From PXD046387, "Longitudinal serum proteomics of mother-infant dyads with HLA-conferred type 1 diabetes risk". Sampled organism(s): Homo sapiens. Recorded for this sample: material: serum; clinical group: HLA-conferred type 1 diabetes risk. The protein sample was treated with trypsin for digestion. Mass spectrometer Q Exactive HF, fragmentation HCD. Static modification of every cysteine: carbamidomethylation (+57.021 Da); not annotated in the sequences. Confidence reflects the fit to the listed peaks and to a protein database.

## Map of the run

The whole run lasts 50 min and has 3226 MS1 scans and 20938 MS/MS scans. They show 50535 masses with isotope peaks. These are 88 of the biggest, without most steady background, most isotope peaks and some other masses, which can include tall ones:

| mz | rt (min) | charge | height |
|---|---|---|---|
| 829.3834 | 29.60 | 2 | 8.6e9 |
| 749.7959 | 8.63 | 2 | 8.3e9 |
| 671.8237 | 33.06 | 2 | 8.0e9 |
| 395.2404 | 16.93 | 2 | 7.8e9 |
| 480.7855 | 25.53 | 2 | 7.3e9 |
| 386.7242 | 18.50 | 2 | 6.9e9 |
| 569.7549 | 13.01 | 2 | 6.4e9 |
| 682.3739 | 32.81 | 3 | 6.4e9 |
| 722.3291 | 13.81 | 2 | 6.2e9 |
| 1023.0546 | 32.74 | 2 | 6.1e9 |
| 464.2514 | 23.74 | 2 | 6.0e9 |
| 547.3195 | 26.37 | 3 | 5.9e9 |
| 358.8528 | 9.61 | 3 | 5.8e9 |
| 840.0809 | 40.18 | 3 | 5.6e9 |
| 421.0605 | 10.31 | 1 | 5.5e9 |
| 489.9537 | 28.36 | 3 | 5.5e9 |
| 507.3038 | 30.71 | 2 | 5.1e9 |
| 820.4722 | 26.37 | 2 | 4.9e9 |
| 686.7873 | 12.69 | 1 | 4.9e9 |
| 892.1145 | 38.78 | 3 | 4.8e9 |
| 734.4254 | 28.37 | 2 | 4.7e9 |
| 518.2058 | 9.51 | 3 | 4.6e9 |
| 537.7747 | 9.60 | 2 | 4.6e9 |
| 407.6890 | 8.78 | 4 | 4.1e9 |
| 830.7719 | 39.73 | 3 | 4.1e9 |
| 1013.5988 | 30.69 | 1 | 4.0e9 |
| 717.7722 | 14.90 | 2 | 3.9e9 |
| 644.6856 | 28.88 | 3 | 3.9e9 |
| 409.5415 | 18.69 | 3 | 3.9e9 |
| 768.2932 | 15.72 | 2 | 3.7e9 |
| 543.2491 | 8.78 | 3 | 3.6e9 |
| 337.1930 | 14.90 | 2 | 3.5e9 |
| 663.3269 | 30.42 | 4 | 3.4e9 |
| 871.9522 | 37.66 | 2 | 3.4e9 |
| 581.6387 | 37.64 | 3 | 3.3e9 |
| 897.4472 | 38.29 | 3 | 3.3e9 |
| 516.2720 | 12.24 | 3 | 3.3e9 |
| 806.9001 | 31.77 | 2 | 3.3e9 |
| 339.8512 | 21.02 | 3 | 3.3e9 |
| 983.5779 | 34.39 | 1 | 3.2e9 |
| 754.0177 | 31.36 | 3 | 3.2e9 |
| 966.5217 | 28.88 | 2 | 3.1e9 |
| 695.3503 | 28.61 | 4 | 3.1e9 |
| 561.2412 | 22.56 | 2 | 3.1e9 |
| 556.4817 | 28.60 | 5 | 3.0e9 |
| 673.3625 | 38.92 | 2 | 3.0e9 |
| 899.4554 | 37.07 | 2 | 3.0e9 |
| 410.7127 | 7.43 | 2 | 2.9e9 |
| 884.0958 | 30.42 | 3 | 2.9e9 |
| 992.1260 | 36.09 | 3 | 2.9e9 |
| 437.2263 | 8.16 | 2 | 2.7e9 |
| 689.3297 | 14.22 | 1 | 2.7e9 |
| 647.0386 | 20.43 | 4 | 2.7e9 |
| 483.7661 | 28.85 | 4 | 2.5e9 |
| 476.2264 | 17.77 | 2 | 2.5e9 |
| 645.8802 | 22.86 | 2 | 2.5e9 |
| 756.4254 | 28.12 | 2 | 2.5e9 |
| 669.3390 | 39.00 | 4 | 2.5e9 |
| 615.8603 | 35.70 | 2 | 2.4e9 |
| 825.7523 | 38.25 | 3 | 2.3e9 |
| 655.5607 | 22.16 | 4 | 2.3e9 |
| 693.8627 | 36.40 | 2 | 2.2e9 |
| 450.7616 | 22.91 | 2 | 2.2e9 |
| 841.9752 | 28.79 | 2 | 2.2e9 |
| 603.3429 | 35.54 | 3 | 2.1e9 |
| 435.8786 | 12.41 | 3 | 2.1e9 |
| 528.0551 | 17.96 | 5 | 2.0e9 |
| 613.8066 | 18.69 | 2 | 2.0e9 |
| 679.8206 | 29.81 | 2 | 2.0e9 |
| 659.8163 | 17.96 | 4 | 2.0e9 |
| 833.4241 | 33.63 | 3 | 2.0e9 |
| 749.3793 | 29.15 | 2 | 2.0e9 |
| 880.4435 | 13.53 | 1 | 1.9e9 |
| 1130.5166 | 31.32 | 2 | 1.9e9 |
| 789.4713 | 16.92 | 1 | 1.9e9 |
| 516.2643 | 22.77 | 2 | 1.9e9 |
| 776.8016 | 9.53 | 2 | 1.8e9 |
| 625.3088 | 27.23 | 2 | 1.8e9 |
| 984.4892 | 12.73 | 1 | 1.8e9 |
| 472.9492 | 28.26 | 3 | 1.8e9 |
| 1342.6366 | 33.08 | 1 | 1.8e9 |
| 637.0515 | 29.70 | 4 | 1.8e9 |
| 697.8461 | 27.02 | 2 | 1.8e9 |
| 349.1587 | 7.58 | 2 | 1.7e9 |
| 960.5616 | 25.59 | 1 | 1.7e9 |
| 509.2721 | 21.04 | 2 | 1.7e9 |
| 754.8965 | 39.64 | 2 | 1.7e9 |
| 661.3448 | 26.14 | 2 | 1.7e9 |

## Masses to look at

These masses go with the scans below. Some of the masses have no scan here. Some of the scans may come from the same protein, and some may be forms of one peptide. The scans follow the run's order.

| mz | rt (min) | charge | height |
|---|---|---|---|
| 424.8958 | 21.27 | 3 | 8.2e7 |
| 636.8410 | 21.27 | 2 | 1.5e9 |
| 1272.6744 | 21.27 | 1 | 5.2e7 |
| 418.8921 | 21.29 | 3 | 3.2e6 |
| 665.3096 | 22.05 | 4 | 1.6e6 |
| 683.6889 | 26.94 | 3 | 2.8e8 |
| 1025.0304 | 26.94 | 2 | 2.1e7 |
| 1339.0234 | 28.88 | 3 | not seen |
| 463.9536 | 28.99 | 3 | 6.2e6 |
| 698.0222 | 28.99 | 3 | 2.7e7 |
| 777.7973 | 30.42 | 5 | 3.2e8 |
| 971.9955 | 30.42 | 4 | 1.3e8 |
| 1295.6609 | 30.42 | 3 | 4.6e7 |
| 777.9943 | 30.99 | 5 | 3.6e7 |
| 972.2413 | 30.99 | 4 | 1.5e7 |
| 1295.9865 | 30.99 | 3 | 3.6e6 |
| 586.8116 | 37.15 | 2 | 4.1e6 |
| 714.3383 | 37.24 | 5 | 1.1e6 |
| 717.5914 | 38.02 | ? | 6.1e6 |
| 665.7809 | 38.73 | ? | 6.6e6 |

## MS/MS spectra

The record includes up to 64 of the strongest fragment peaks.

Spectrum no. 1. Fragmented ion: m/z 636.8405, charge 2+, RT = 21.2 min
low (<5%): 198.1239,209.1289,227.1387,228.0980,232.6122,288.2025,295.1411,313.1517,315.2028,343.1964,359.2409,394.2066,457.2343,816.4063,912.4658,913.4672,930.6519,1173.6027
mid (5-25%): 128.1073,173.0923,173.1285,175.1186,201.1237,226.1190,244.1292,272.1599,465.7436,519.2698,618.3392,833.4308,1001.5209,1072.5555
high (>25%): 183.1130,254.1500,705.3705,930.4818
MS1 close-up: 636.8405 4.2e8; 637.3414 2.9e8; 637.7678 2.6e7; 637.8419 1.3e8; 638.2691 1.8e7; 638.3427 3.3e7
Interpreted peaks: y1 +R = 175.1186, y2 +L = 288.2025, y3 +A = 359.2409, y4 +C = 519.2698, y5 +V = 618.3392, y6 +S = 705.3705, y7 +Q = 833.4308, y8 +P = 930.4818, y8^2 = 465.7436, y9 +A = 1001.5209, y10 +A = 1072.5555, y11 +T = 1173.6027, b2 +VT = 201.1237, b3 +A = 272.1599, b4 +A = 343.1964, y7-NH3 = 816.4063, y8-H2O = 912.4658, y8-NH3^2 = 457.2343, b2-H2O = 183.1130, b3-H2O = 254.1500, a2 = 173.1285, a4 = 315.2028, int. TA = 173.0923, int. PQ-CO = 198.1239, int. PQ = 226.1190, int. TAA = 244.1292, int. PQS-H2O = 295.1411, int. PQS = 313.1517
Peptide matches:
  VTAAPQSVCALR (0.99)
Source protein: Alpha-2-macroglobulin (A2M, P01023)

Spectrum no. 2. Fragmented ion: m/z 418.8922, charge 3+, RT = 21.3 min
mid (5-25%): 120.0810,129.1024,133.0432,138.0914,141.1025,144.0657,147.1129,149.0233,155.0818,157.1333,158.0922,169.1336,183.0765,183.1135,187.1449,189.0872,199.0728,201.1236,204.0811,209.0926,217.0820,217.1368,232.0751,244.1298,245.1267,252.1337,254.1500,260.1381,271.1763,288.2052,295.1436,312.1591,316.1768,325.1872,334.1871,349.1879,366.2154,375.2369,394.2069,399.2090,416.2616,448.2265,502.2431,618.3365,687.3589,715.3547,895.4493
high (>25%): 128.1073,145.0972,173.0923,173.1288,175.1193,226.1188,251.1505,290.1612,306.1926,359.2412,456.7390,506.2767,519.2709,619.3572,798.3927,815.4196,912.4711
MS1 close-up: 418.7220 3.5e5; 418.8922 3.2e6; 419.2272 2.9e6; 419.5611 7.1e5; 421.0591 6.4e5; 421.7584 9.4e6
Compared with scan 1, this peptide measures about 18.01 Da lighter. The peaks in common include that scan's b2, y1, y2, y3, y4 and y5. Moved by the same mass, divided by the ion's charge: that scan's y6 to 687.3589, y7 to 815.4196, y8 to 912.4711, y8^2 to 456.7390.
Interpreted peaks: y1 +R = 175.1193, y2 +L = 288.2052, y3 +A = 359.2412, y4 +C = 519.2709, y4^2 = 260.1381, y5 +V = 618.3365, y6 +S(-18.01) = 687.3589, y7 +Q = 815.4196, y8 +P = 912.4711, y8^2 = 456.7390, b2 +VT = 201.1236, y1-NH3 = 158.0922, y2-NH3 = 271.1763, y4-NH3 = 502.2431, y7-NH3 = 798.3927, y7-H2O^2 = 399.2090, y8-NH3 = 895.4493, y8-NH3^2 = 448.2265, b2-H2O = 183.1135, b3-H2O = 254.1500, b4-H2O = 325.1872, a2 = 173.1288, int. TA-CO = 145.0972, int. TA-H2O = 155.0818, int. TA = 173.0923, int. CA-CO = 204.0811, int. PQ = 226.1188, int. CA = 232.0751, int. TAA = 244.1298, int. PQS(-18.01)V = 394.2069, Imm-C(cam) = 133.0432
Peptide matches:
  VTAAPQS(-18.01)VCALR (0.90)
Source protein: Alpha-2-macroglobulin (A2M, P01023)

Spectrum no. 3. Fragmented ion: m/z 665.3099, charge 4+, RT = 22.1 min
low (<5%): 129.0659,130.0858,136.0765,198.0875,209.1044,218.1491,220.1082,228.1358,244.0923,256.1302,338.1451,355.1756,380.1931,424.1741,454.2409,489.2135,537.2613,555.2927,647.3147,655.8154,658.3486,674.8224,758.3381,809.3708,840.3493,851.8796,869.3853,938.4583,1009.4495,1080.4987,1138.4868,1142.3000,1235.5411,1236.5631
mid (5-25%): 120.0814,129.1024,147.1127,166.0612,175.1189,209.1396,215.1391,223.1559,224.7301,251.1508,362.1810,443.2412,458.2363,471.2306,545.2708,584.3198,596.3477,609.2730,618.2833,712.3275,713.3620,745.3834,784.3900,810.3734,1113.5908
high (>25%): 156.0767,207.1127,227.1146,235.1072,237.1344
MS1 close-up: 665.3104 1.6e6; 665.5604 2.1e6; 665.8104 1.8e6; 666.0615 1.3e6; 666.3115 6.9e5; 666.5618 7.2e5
Interpreted peaks: y1 +H = 156.0767, y2 +A = 227.1146, y3 +Q = 355.1756, y4 +V = 454.2409, y5 +T = 555.2927, y7 +TQ = 784.3900, y10 +CGH = 1138.4868, y11 +P = 1235.5411, y11^2 = 618.2833, y12^2 +L = 674.8224, b2 +SF = 235.1072, b4 +VH = 471.2306, b5 +L = 584.3198, b6 +E = 713.3620, b12^2 = 712.3275, b15^2 +PCG = 869.3853, y2-H2O = 209.1044, y3-NH3 = 338.1451, y11-H2O^2 = 609.2730, a2 = 207.1127, a4 = 443.2412, int. VH-CO = 209.1396, int. HL-CO = 223.1559, int. VQ = 228.1358, int. VH = 237.1344, int. HL = 251.1508, int. HLE-H2O = 362.1810, int. HLE = 380.1931, Imm-F = 120.0814
Peptide matches:
  SFVHLEPM(+15.99)SHELPCGHTQTVQAH (0.85)
  SFVHLEP(+15.99)MSHELPCGHTQTVQAH (0.05)
  SFVHLEPMSH(+15.99)ELPCGHTQTVQAH (0.05)
Source protein: Alpha-2-macroglobulin (A2M, P01023)

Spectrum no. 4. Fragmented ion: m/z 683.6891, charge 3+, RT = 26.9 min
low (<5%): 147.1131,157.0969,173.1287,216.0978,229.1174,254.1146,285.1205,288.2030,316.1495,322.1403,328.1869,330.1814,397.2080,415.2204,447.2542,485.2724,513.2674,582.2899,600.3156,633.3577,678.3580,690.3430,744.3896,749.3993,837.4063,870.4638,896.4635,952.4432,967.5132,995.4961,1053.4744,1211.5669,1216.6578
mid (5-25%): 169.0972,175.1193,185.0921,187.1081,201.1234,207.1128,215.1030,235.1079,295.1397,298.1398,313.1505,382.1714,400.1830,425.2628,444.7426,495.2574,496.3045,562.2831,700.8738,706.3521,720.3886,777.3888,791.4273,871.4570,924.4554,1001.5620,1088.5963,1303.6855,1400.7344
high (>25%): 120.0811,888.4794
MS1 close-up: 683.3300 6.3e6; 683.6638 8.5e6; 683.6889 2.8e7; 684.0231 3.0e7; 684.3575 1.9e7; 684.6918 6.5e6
Interpreted peaks: y1 +R = 175.1193, y2 +L = 288.2030, y3 +H = 425.2628, y4 +A = 496.3045, y5 +H = 633.3577, y6 +S = 720.3886, y7 +A = 791.4273, y8 +P = 888.4794, y8^2 = 444.7426, y9 +L = 1001.5620, y10 +S = 1088.5963, y11 +Q = 1216.6578, y12 +S = 1303.6855, y13 +P = 1400.7344, y13^2 = 700.8738, y14^2 +S = 744.3896, b2 +VD = 215.1030, b3 +L = 328.1869, b4 +S = 415.2204, b5 +F = 562.2831, b15^2 = 777.3888, y8-H2O = 870.4638, y8-NH3 = 871.4570, y11-NH3^2 = 600.3156, b4-H2O = 397.2080, a2 = 187.1081, int. SP-CO = 157.0969, int. PA = 169.0972, int. LS-CO = 173.1287, int. SP = 185.0921, int. LS = 201.1234, int. SF-CO = 207.1128, int. SQ = 216.0978, int. DL = 229.1174, int. SF = 235.1079, int. PSQ-H2O = 295.1397, int. DLS-H2O = 298.1398, int. PSQ = 313.1505, int. DLS = 316.1495, int. SFS = 322.1403, int. SPSQ = 400.1830, int. PSQSL = 513.2674, Imm-F = 120.0811
Peptide matches:
  VDLSFSPSQSLPASHAHLR (0.99)
Source protein: Alpha-2-macroglobulin (A2M, P01023)

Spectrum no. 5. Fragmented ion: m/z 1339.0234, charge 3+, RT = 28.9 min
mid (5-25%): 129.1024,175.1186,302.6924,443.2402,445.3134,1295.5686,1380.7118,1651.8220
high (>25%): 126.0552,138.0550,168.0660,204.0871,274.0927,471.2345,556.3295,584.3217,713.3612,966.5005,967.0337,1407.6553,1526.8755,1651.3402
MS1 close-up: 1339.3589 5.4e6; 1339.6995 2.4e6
Interpreted peaks: y4 = 445.3134, y14 = 1526.8755, b4 = 471.2345, b5 +L = 584.3217, b6 +E = 713.3612, b12 = 1407.6553, y1-H2O = 129.1024, a4 = 443.2402
Peptide matches:
  SFVHLEPMSHELPCGHTQTVQAHYILNGGTLLGLKK isolated at M+2 (0.25)
  SFVHLEPMSHELPCGHTQTVQAHYILN(+0.98)GGTLLGLKK isolated at M+1 (0.25)
Source protein: Alpha-2-macroglobulin (A2M, P01023), if the peptide is right

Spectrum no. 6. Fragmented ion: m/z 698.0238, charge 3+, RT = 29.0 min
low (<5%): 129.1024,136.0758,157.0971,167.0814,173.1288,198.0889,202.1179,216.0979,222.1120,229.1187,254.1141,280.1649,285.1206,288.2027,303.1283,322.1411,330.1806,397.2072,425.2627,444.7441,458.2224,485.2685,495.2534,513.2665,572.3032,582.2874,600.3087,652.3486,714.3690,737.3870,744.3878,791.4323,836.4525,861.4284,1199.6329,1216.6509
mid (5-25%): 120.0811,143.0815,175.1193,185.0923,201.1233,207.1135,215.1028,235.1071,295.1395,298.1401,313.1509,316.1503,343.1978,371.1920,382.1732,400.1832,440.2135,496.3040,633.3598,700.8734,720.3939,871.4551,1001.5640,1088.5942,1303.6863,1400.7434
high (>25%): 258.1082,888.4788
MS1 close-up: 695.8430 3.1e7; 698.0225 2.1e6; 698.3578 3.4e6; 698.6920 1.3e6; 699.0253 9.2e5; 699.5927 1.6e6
Against scan 4, this peptide measures about 43.00 Da heavier. Recurring here: that scan's y8^2, y9, y10, y11, y12, y13, y13^2 and y14^2. Shifted by that mass: that scan's b2 to 258.1082, b3 to 371.1920, b4 to 458.2224.
Interpreted peaks: y1 +R = 175.1193, y2 +L = 288.2027, y3 +H = 425.2627, y4 +A = 496.3040, y5 +H = 633.3598, y6 +S = 720.3939, y7 +A = 791.4323, y8 +P = 888.4788, y8^2 = 444.7441, y9 +L = 1001.5640, y10 +S = 1088.5942, y11 +Q = 1216.6509, y12 +S = 1303.6863, y12^2 = 652.3486, y13 +P = 1400.7434, y13^2 = 700.8734, y14^2 +S = 744.3878, b1 +(+43.01)-V = 143.0815, b2 +D = 258.1082, b3 +L = 371.1920, b4 +S = 458.2224, y8-NH3 = 871.4551, y11-NH3 = 1199.6329, b4-H2O = 440.2135, a3 = 343.1978, int. SP-CO = 157.0971, int. SP-H2O = 167.0814, int. LS-CO = 173.1288, int. SP = 185.0923, int. SQ-H2O = 198.0889, int. LS = 201.1233, int. SF-CO = 207.1135, int. SQ = 216.0979, int. DL = 229.1187, int. SF = 235.1071, int. SQS-H2O = 285.1206, int. PSQ-H2O = 295.1395, int. DLS-H2O = 298.1401, int. SQS = 303.1283, int. PSQ = 313.1509, int. DLS = 316.1503, int. SFS = 322.1411, int. SPSQ = 400.1832, int. PSQSL = 513.2665, Imm-F = 120.0811
Peptide matches:
  (+43.01)-VDLSFSPSQSLPASHAHLR (0.85)
Source protein: Alpha-2-macroglobulin (A2M, P01023)

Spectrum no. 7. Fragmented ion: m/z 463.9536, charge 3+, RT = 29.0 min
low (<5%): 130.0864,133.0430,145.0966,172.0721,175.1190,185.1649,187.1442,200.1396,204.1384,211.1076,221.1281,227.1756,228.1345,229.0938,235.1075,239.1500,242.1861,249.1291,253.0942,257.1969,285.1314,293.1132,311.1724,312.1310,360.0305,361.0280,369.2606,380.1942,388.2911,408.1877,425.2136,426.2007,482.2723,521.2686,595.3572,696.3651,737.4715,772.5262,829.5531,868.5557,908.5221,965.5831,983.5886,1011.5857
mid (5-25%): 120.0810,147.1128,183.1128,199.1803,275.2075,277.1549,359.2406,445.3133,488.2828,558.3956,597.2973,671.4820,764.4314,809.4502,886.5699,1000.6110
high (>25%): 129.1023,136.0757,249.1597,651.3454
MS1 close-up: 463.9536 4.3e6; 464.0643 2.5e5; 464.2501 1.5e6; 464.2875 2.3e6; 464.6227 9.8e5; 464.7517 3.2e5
Interpreted peaks: y1 +K = 147.1128, y2 +K = 275.2075, y3 +L = 388.2911, y4 +G = 445.3133, y5 +L = 558.3956, y6 +L = 671.4820, y7 +T = 772.5262, y8 +G = 829.5531, y9 +G = 886.5699, y10 +N = 1000.6110, b2 +YI = 277.1549, y1-H2O = 129.1023, y1-NH3 = 130.0864, y2-H2O = 257.1969, y9-H2O = 868.5557, y10-NH3 = 983.5886, a2 = 249.1597, int. NG = 172.0721, int. IL-CO = 199.1803, int. LN-CO = 200.1396, int. IL = 227.1756, int. LN = 228.1345, int. NGG = 229.0938, int. LK = 242.1861, Imm-Y = 136.0757
Peptide matches:
  YILNGGTLLGLKK (0.99)
Source protein: Alpha-2-macroglobulin (A2M, P01023)

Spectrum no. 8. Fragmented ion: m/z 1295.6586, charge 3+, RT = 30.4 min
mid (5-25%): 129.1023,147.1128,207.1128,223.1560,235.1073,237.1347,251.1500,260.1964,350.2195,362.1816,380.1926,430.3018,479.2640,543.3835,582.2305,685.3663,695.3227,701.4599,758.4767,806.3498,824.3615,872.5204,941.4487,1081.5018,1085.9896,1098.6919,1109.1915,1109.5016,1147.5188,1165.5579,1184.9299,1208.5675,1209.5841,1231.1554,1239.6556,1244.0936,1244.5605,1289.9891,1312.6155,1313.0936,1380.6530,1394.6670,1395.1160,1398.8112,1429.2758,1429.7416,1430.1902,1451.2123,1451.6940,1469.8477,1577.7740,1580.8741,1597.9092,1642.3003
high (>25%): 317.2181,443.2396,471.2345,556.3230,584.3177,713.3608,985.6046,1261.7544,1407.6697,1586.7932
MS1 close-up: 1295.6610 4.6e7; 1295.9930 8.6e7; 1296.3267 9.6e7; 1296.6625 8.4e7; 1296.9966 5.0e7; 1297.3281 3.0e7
Relative to scan 3, the neutral mass is about 1226.74 Da heavier. The peaks in common include scan 3's b2, b4, b5 and b6.
Interpreted peaks: y1 +K = 147.1128, y2 +L = 260.1964, y3 +G = 317.2181, y4 +L = 430.3018, y5 +L = 543.3835, y7 +GT = 701.4599, y8 +G = 758.4767, y9 +N = 872.5204, y10 +L = 985.6046, y11 +I = 1098.6919, y12 +Y = 1261.7544, y13 +H = 1398.8112, y14 +A = 1469.8477, y15 +Q = 1597.9092, y23^2 = 1239.6556, y29^2 = 1586.7932, b2 +SF = 235.1073, b4 +VH = 471.2345, b5 +L = 584.3177, b6 +E = 713.3608, b8 +PM = 941.4487, b10 +SH = 1165.5579, b12 +EL = 1407.6697, b21^2 = 1208.5675, b22^2 +A = 1244.0936, b23^2 +H = 1312.6155, y1-H2O = 129.1023, y15-NH3 = 1580.8741, y30-H2O^2 = 1642.3003, b19-H2O^2 = 1085.9896, a2 = 207.1128, a4 = 443.2396, a5 = 556.3230, a6 = 685.3663, prec-NH3^3 = 1289.9891, int. HL-CO = 223.1560, int. VH = 237.1347, int. HL = 251.1500, int. VHL = 350.2195, int. HLE-H2O = 362.1816, int. HLE = 380.1926, int. VHLE = 479.2640, int. PMSHE = 582.2305, int. PMSHEL = 695.3227
Peptide matches:
  SFVHLEPMSHELPCGHTQTVQAHYILNGGTLLGLK (0.99)
Source protein: Alpha-2-macroglobulin (A2M, P01023)

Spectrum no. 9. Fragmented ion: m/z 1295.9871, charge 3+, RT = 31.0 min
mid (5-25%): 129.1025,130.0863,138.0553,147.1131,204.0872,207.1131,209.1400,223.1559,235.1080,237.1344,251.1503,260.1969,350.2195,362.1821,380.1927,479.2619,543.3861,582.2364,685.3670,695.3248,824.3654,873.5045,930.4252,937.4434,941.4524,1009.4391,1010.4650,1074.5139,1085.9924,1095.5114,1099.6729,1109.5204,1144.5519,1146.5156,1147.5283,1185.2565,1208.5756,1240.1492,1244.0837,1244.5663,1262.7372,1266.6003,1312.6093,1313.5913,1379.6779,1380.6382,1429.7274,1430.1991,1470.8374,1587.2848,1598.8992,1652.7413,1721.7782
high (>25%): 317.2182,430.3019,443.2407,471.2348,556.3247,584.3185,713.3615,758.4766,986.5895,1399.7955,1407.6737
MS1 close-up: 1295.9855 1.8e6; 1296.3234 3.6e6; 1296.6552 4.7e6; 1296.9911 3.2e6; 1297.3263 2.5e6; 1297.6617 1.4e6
Against scan 8, this peptide measures about 0.99 Da heavier. Shared peaks include scan 8's b22^2, b23^2, y1, y2, y3, y4, y5 and y8. Moved by the same mass: scan 8's y9 to 873.5045, y10 to 986.5895, y11 to 1099.6729, y12 to 1262.7372, y13 to 1399.7955.
Interpreted peaks: y1 +K = 147.1131, y2 +L = 260.1969, y3 +G = 317.2182, y4 +L = 430.3019, y5 +L = 543.3861, y8 +GGT = 758.4766, y9 +N(+0.98) = 873.5045, y10 +L = 986.5895, y11 +I = 1099.6729, y12 +Y = 1262.7372, y13 +H = 1399.7955, y14 +A = 1470.8374, y15 +Q = 1598.8992, y23^2 = 1240.1492, y26^2 +HEL = 1429.7274, y29^2 +PMS = 1587.2848, b2 +SF = 235.1080, b4 +VH = 471.2348, b5 +L = 584.3185, b6 +E = 713.3615, b8 +PM = 941.4524, b12 = 1407.6737, b15 +PCG = 1721.7782, b22^2 = 1244.0837, b23^2 +H = 1312.6093, y1-H2O = 129.1025, y1-NH3 = 130.0863, b10-H2O = 1147.5283, b19-H2O^2 = 1085.9924, a2 = 207.1131, a4 = 443.2407, a5 = 556.3247, a6 = 685.3670, a12 = 1379.6779, int. VH-CO = 209.1400, int. HL-CO = 223.1559, int. VH = 237.1344, int. HL = 251.1503, int. VHL = 350.2195, int. HLE-H2O = 362.1821, int. HLE = 380.1927, int. VHLE = 479.2619, int. PMSHE = 582.2364
Peptide matches:
  SFVHLEPMSHELPCGHTQTVQAHYILN(+0.98)GGTLLGLK (0.99)
Source protein: Alpha-2-macroglobulin (A2M, P01023)

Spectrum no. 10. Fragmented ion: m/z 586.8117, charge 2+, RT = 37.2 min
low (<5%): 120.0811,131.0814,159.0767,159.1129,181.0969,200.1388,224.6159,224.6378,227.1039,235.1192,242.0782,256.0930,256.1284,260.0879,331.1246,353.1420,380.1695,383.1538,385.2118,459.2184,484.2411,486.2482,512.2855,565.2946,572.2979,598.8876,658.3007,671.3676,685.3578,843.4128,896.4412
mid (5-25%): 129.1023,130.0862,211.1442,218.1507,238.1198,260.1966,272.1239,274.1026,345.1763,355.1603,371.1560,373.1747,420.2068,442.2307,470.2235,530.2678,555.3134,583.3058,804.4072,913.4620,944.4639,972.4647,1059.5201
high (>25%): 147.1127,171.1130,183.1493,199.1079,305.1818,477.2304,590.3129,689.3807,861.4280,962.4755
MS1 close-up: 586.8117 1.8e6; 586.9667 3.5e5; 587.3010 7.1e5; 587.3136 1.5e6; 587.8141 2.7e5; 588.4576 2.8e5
Interpreted peaks: y1 +K = 147.1127, y2 +A = 218.1507, y3 +S = 305.1818, y4 +D = 420.2068, y5 +G = 477.2304, y6 +I = 590.3129, y7 +V = 689.3807, y8 +D = 804.4072, y9 +G = 861.4280, y10 +T = 962.4755, y11 +P = 1059.5201, y11^2 = 530.2678, b2 +LP = 211.1442, b5 +TGD = 484.2411, b6 +V = 583.3058, y1-H2O = 129.1023, y1-NH3 = 130.0862, y2-H2O = 200.1388, y5-H2O = 459.2184, y6-H2O = 572.2979, y7-H2O = 671.3676, y9-H2O = 843.4128, y10-H2O = 944.4639, b6-H2O = 565.2946, a2 = 183.1493, a6 = 555.3134, int. TG-CO = 131.0814, int. TG = 159.0767, int. IG = 171.1130, int. PT-H2O = 181.0969, int. PT = 199.1079, int. PTG-H2O = 238.1198, int. GDS-H2O = 242.0782, int. TGD-H2O = 256.0930, int. PTG = 256.1284, int. GDS = 260.0879, int. GDV = 272.1239, int. TGD = 274.1026, int. GDSA = 331.1246, int. PTGD = 371.1560, int. PTGDV = 470.2235
Peptide matches:
  LPTGDVIGDSAK (0.99)
Source protein: Alpha-2-macroglobulin (A2M, P01023)

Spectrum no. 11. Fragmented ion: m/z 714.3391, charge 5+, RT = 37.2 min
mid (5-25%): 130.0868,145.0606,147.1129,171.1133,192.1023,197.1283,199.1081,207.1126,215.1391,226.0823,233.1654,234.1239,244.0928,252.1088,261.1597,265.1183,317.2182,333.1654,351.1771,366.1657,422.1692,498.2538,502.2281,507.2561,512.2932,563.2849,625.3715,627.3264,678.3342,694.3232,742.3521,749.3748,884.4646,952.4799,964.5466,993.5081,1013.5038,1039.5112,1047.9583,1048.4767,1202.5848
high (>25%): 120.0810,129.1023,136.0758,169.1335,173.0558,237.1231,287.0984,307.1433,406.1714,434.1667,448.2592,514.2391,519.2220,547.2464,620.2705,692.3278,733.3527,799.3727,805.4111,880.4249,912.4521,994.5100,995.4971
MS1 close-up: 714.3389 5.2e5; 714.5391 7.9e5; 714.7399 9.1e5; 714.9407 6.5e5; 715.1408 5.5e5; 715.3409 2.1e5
Interpreted peaks: y1 +K = 147.1129, y3 +GL = 317.2182, y4 +M = 448.2592, y5 +D = 563.2849, y6 +E = 692.3278, y7 +L = 805.4111, y8 +F = 952.4799, y9 +S = 1039.5112, y10 +Y = 1202.5848, b2 +HN = 252.1088, b3 +V = 351.1771, b4 +Y = 514.2391, b5 +I = 627.3264, b6 +N(+0.98) = 742.3521, b7 +G = 799.3727, b8 +I = 912.4521, b9 +T = 1013.5038, b9^2 = 507.2561, y1-H2O = 129.1023, y1-NH3 = 130.0868, b3-H2O = 333.1654, b9-H2O = 995.4971, b9-H2O^2 = 498.2538, a8 = 884.4646, int. N(+0.98)G-CO = 145.0606, int. PV-CO = 169.1335, int. GI = 171.1133, int. N(+0.98)G = 173.0558, int. PV = 197.1283, int. TP = 199.1081, int. IT = 215.1391, int. NE-H2O = 226.0823, int. FL-CO = 233.1654, int. TY-CO = 237.1231, int. NE = 244.0928, int. FL = 261.1597, int. TY = 265.1183, int. TYT = 366.1657, Imm-F = 120.0810, Imm-Y = 136.0758
Peptide matches:
  HNVYIN(+0.98)GITYTPVSSTNEKDMYSFLEDMGLK (0.99)
Source protein: Alpha-2-macroglobulin (A2M, P01023)

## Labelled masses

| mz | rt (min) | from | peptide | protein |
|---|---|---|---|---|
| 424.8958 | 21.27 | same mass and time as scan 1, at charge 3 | VTAAPQSVCALR | A2M |
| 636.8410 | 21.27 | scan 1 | VTAAPQSVCALR | A2M |
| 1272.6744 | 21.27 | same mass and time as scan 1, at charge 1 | VTAAPQSVCALR | A2M |
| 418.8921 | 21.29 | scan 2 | VTAAPQS(-18.01)VCALR | A2M |
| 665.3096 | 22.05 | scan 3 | SFVHLEPM(+15.99)SHELPCGHTQTVQAH (site uncertain) | A2M |
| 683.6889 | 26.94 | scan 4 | VDLSFSPSQSLPASHAHLR | A2M |
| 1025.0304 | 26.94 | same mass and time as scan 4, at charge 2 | VDLSFSPSQSLPASHAHLR | A2M |
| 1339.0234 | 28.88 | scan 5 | SFVHLEPMSHELPCGHTQTVQAHYILNGGTLLGLKK isolated at M+2 (only a guess) | A2M, if the peptide is right |
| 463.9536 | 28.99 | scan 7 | YILNGGTLLGLKK | A2M |
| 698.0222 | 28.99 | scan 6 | (+43.01)-VDLSFSPSQSLPASHAHLR | A2M |
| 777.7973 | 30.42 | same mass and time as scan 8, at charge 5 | SFVHLEPMSHELPCGHTQTVQAHYILNGGTLLGLK | A2M |
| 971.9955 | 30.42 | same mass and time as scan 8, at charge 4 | SFVHLEPMSHELPCGHTQTVQAHYILNGGTLLGLK | A2M |
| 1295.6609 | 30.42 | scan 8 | SFVHLEPMSHELPCGHTQTVQAHYILNGGTLLGLK | A2M |
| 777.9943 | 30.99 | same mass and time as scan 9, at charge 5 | SFVHLEPMSHELPCGHTQTVQAHYILN(+0.98)GGTLLGLK | A2M |
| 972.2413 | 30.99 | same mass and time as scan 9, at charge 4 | SFVHLEPMSHELPCGHTQTVQAHYILN(+0.98)GGTLLGLK | A2M |
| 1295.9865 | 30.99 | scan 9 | SFVHLEPMSHELPCGHTQTVQAHYILN(+0.98)GGTLLGLK | A2M |
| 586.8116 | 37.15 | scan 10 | LPTGDVIGDSAK | A2M |
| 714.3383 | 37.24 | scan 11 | HNVYIN(+0.98)GITYTPVSSTNEKDMYSFLEDMGLK | A2M |
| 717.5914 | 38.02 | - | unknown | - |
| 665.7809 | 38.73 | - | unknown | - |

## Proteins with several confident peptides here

- Scans 1, 2, 3, 4, 6, 7, 8, 9, 10 and 11: 7 peptides of Alpha-2-macroglobulin (A2M, P01023). These scans cover residues 457-492, 546-557, 568-598 and 646-676 of its 1474 residues. Scan 5 may belong here too.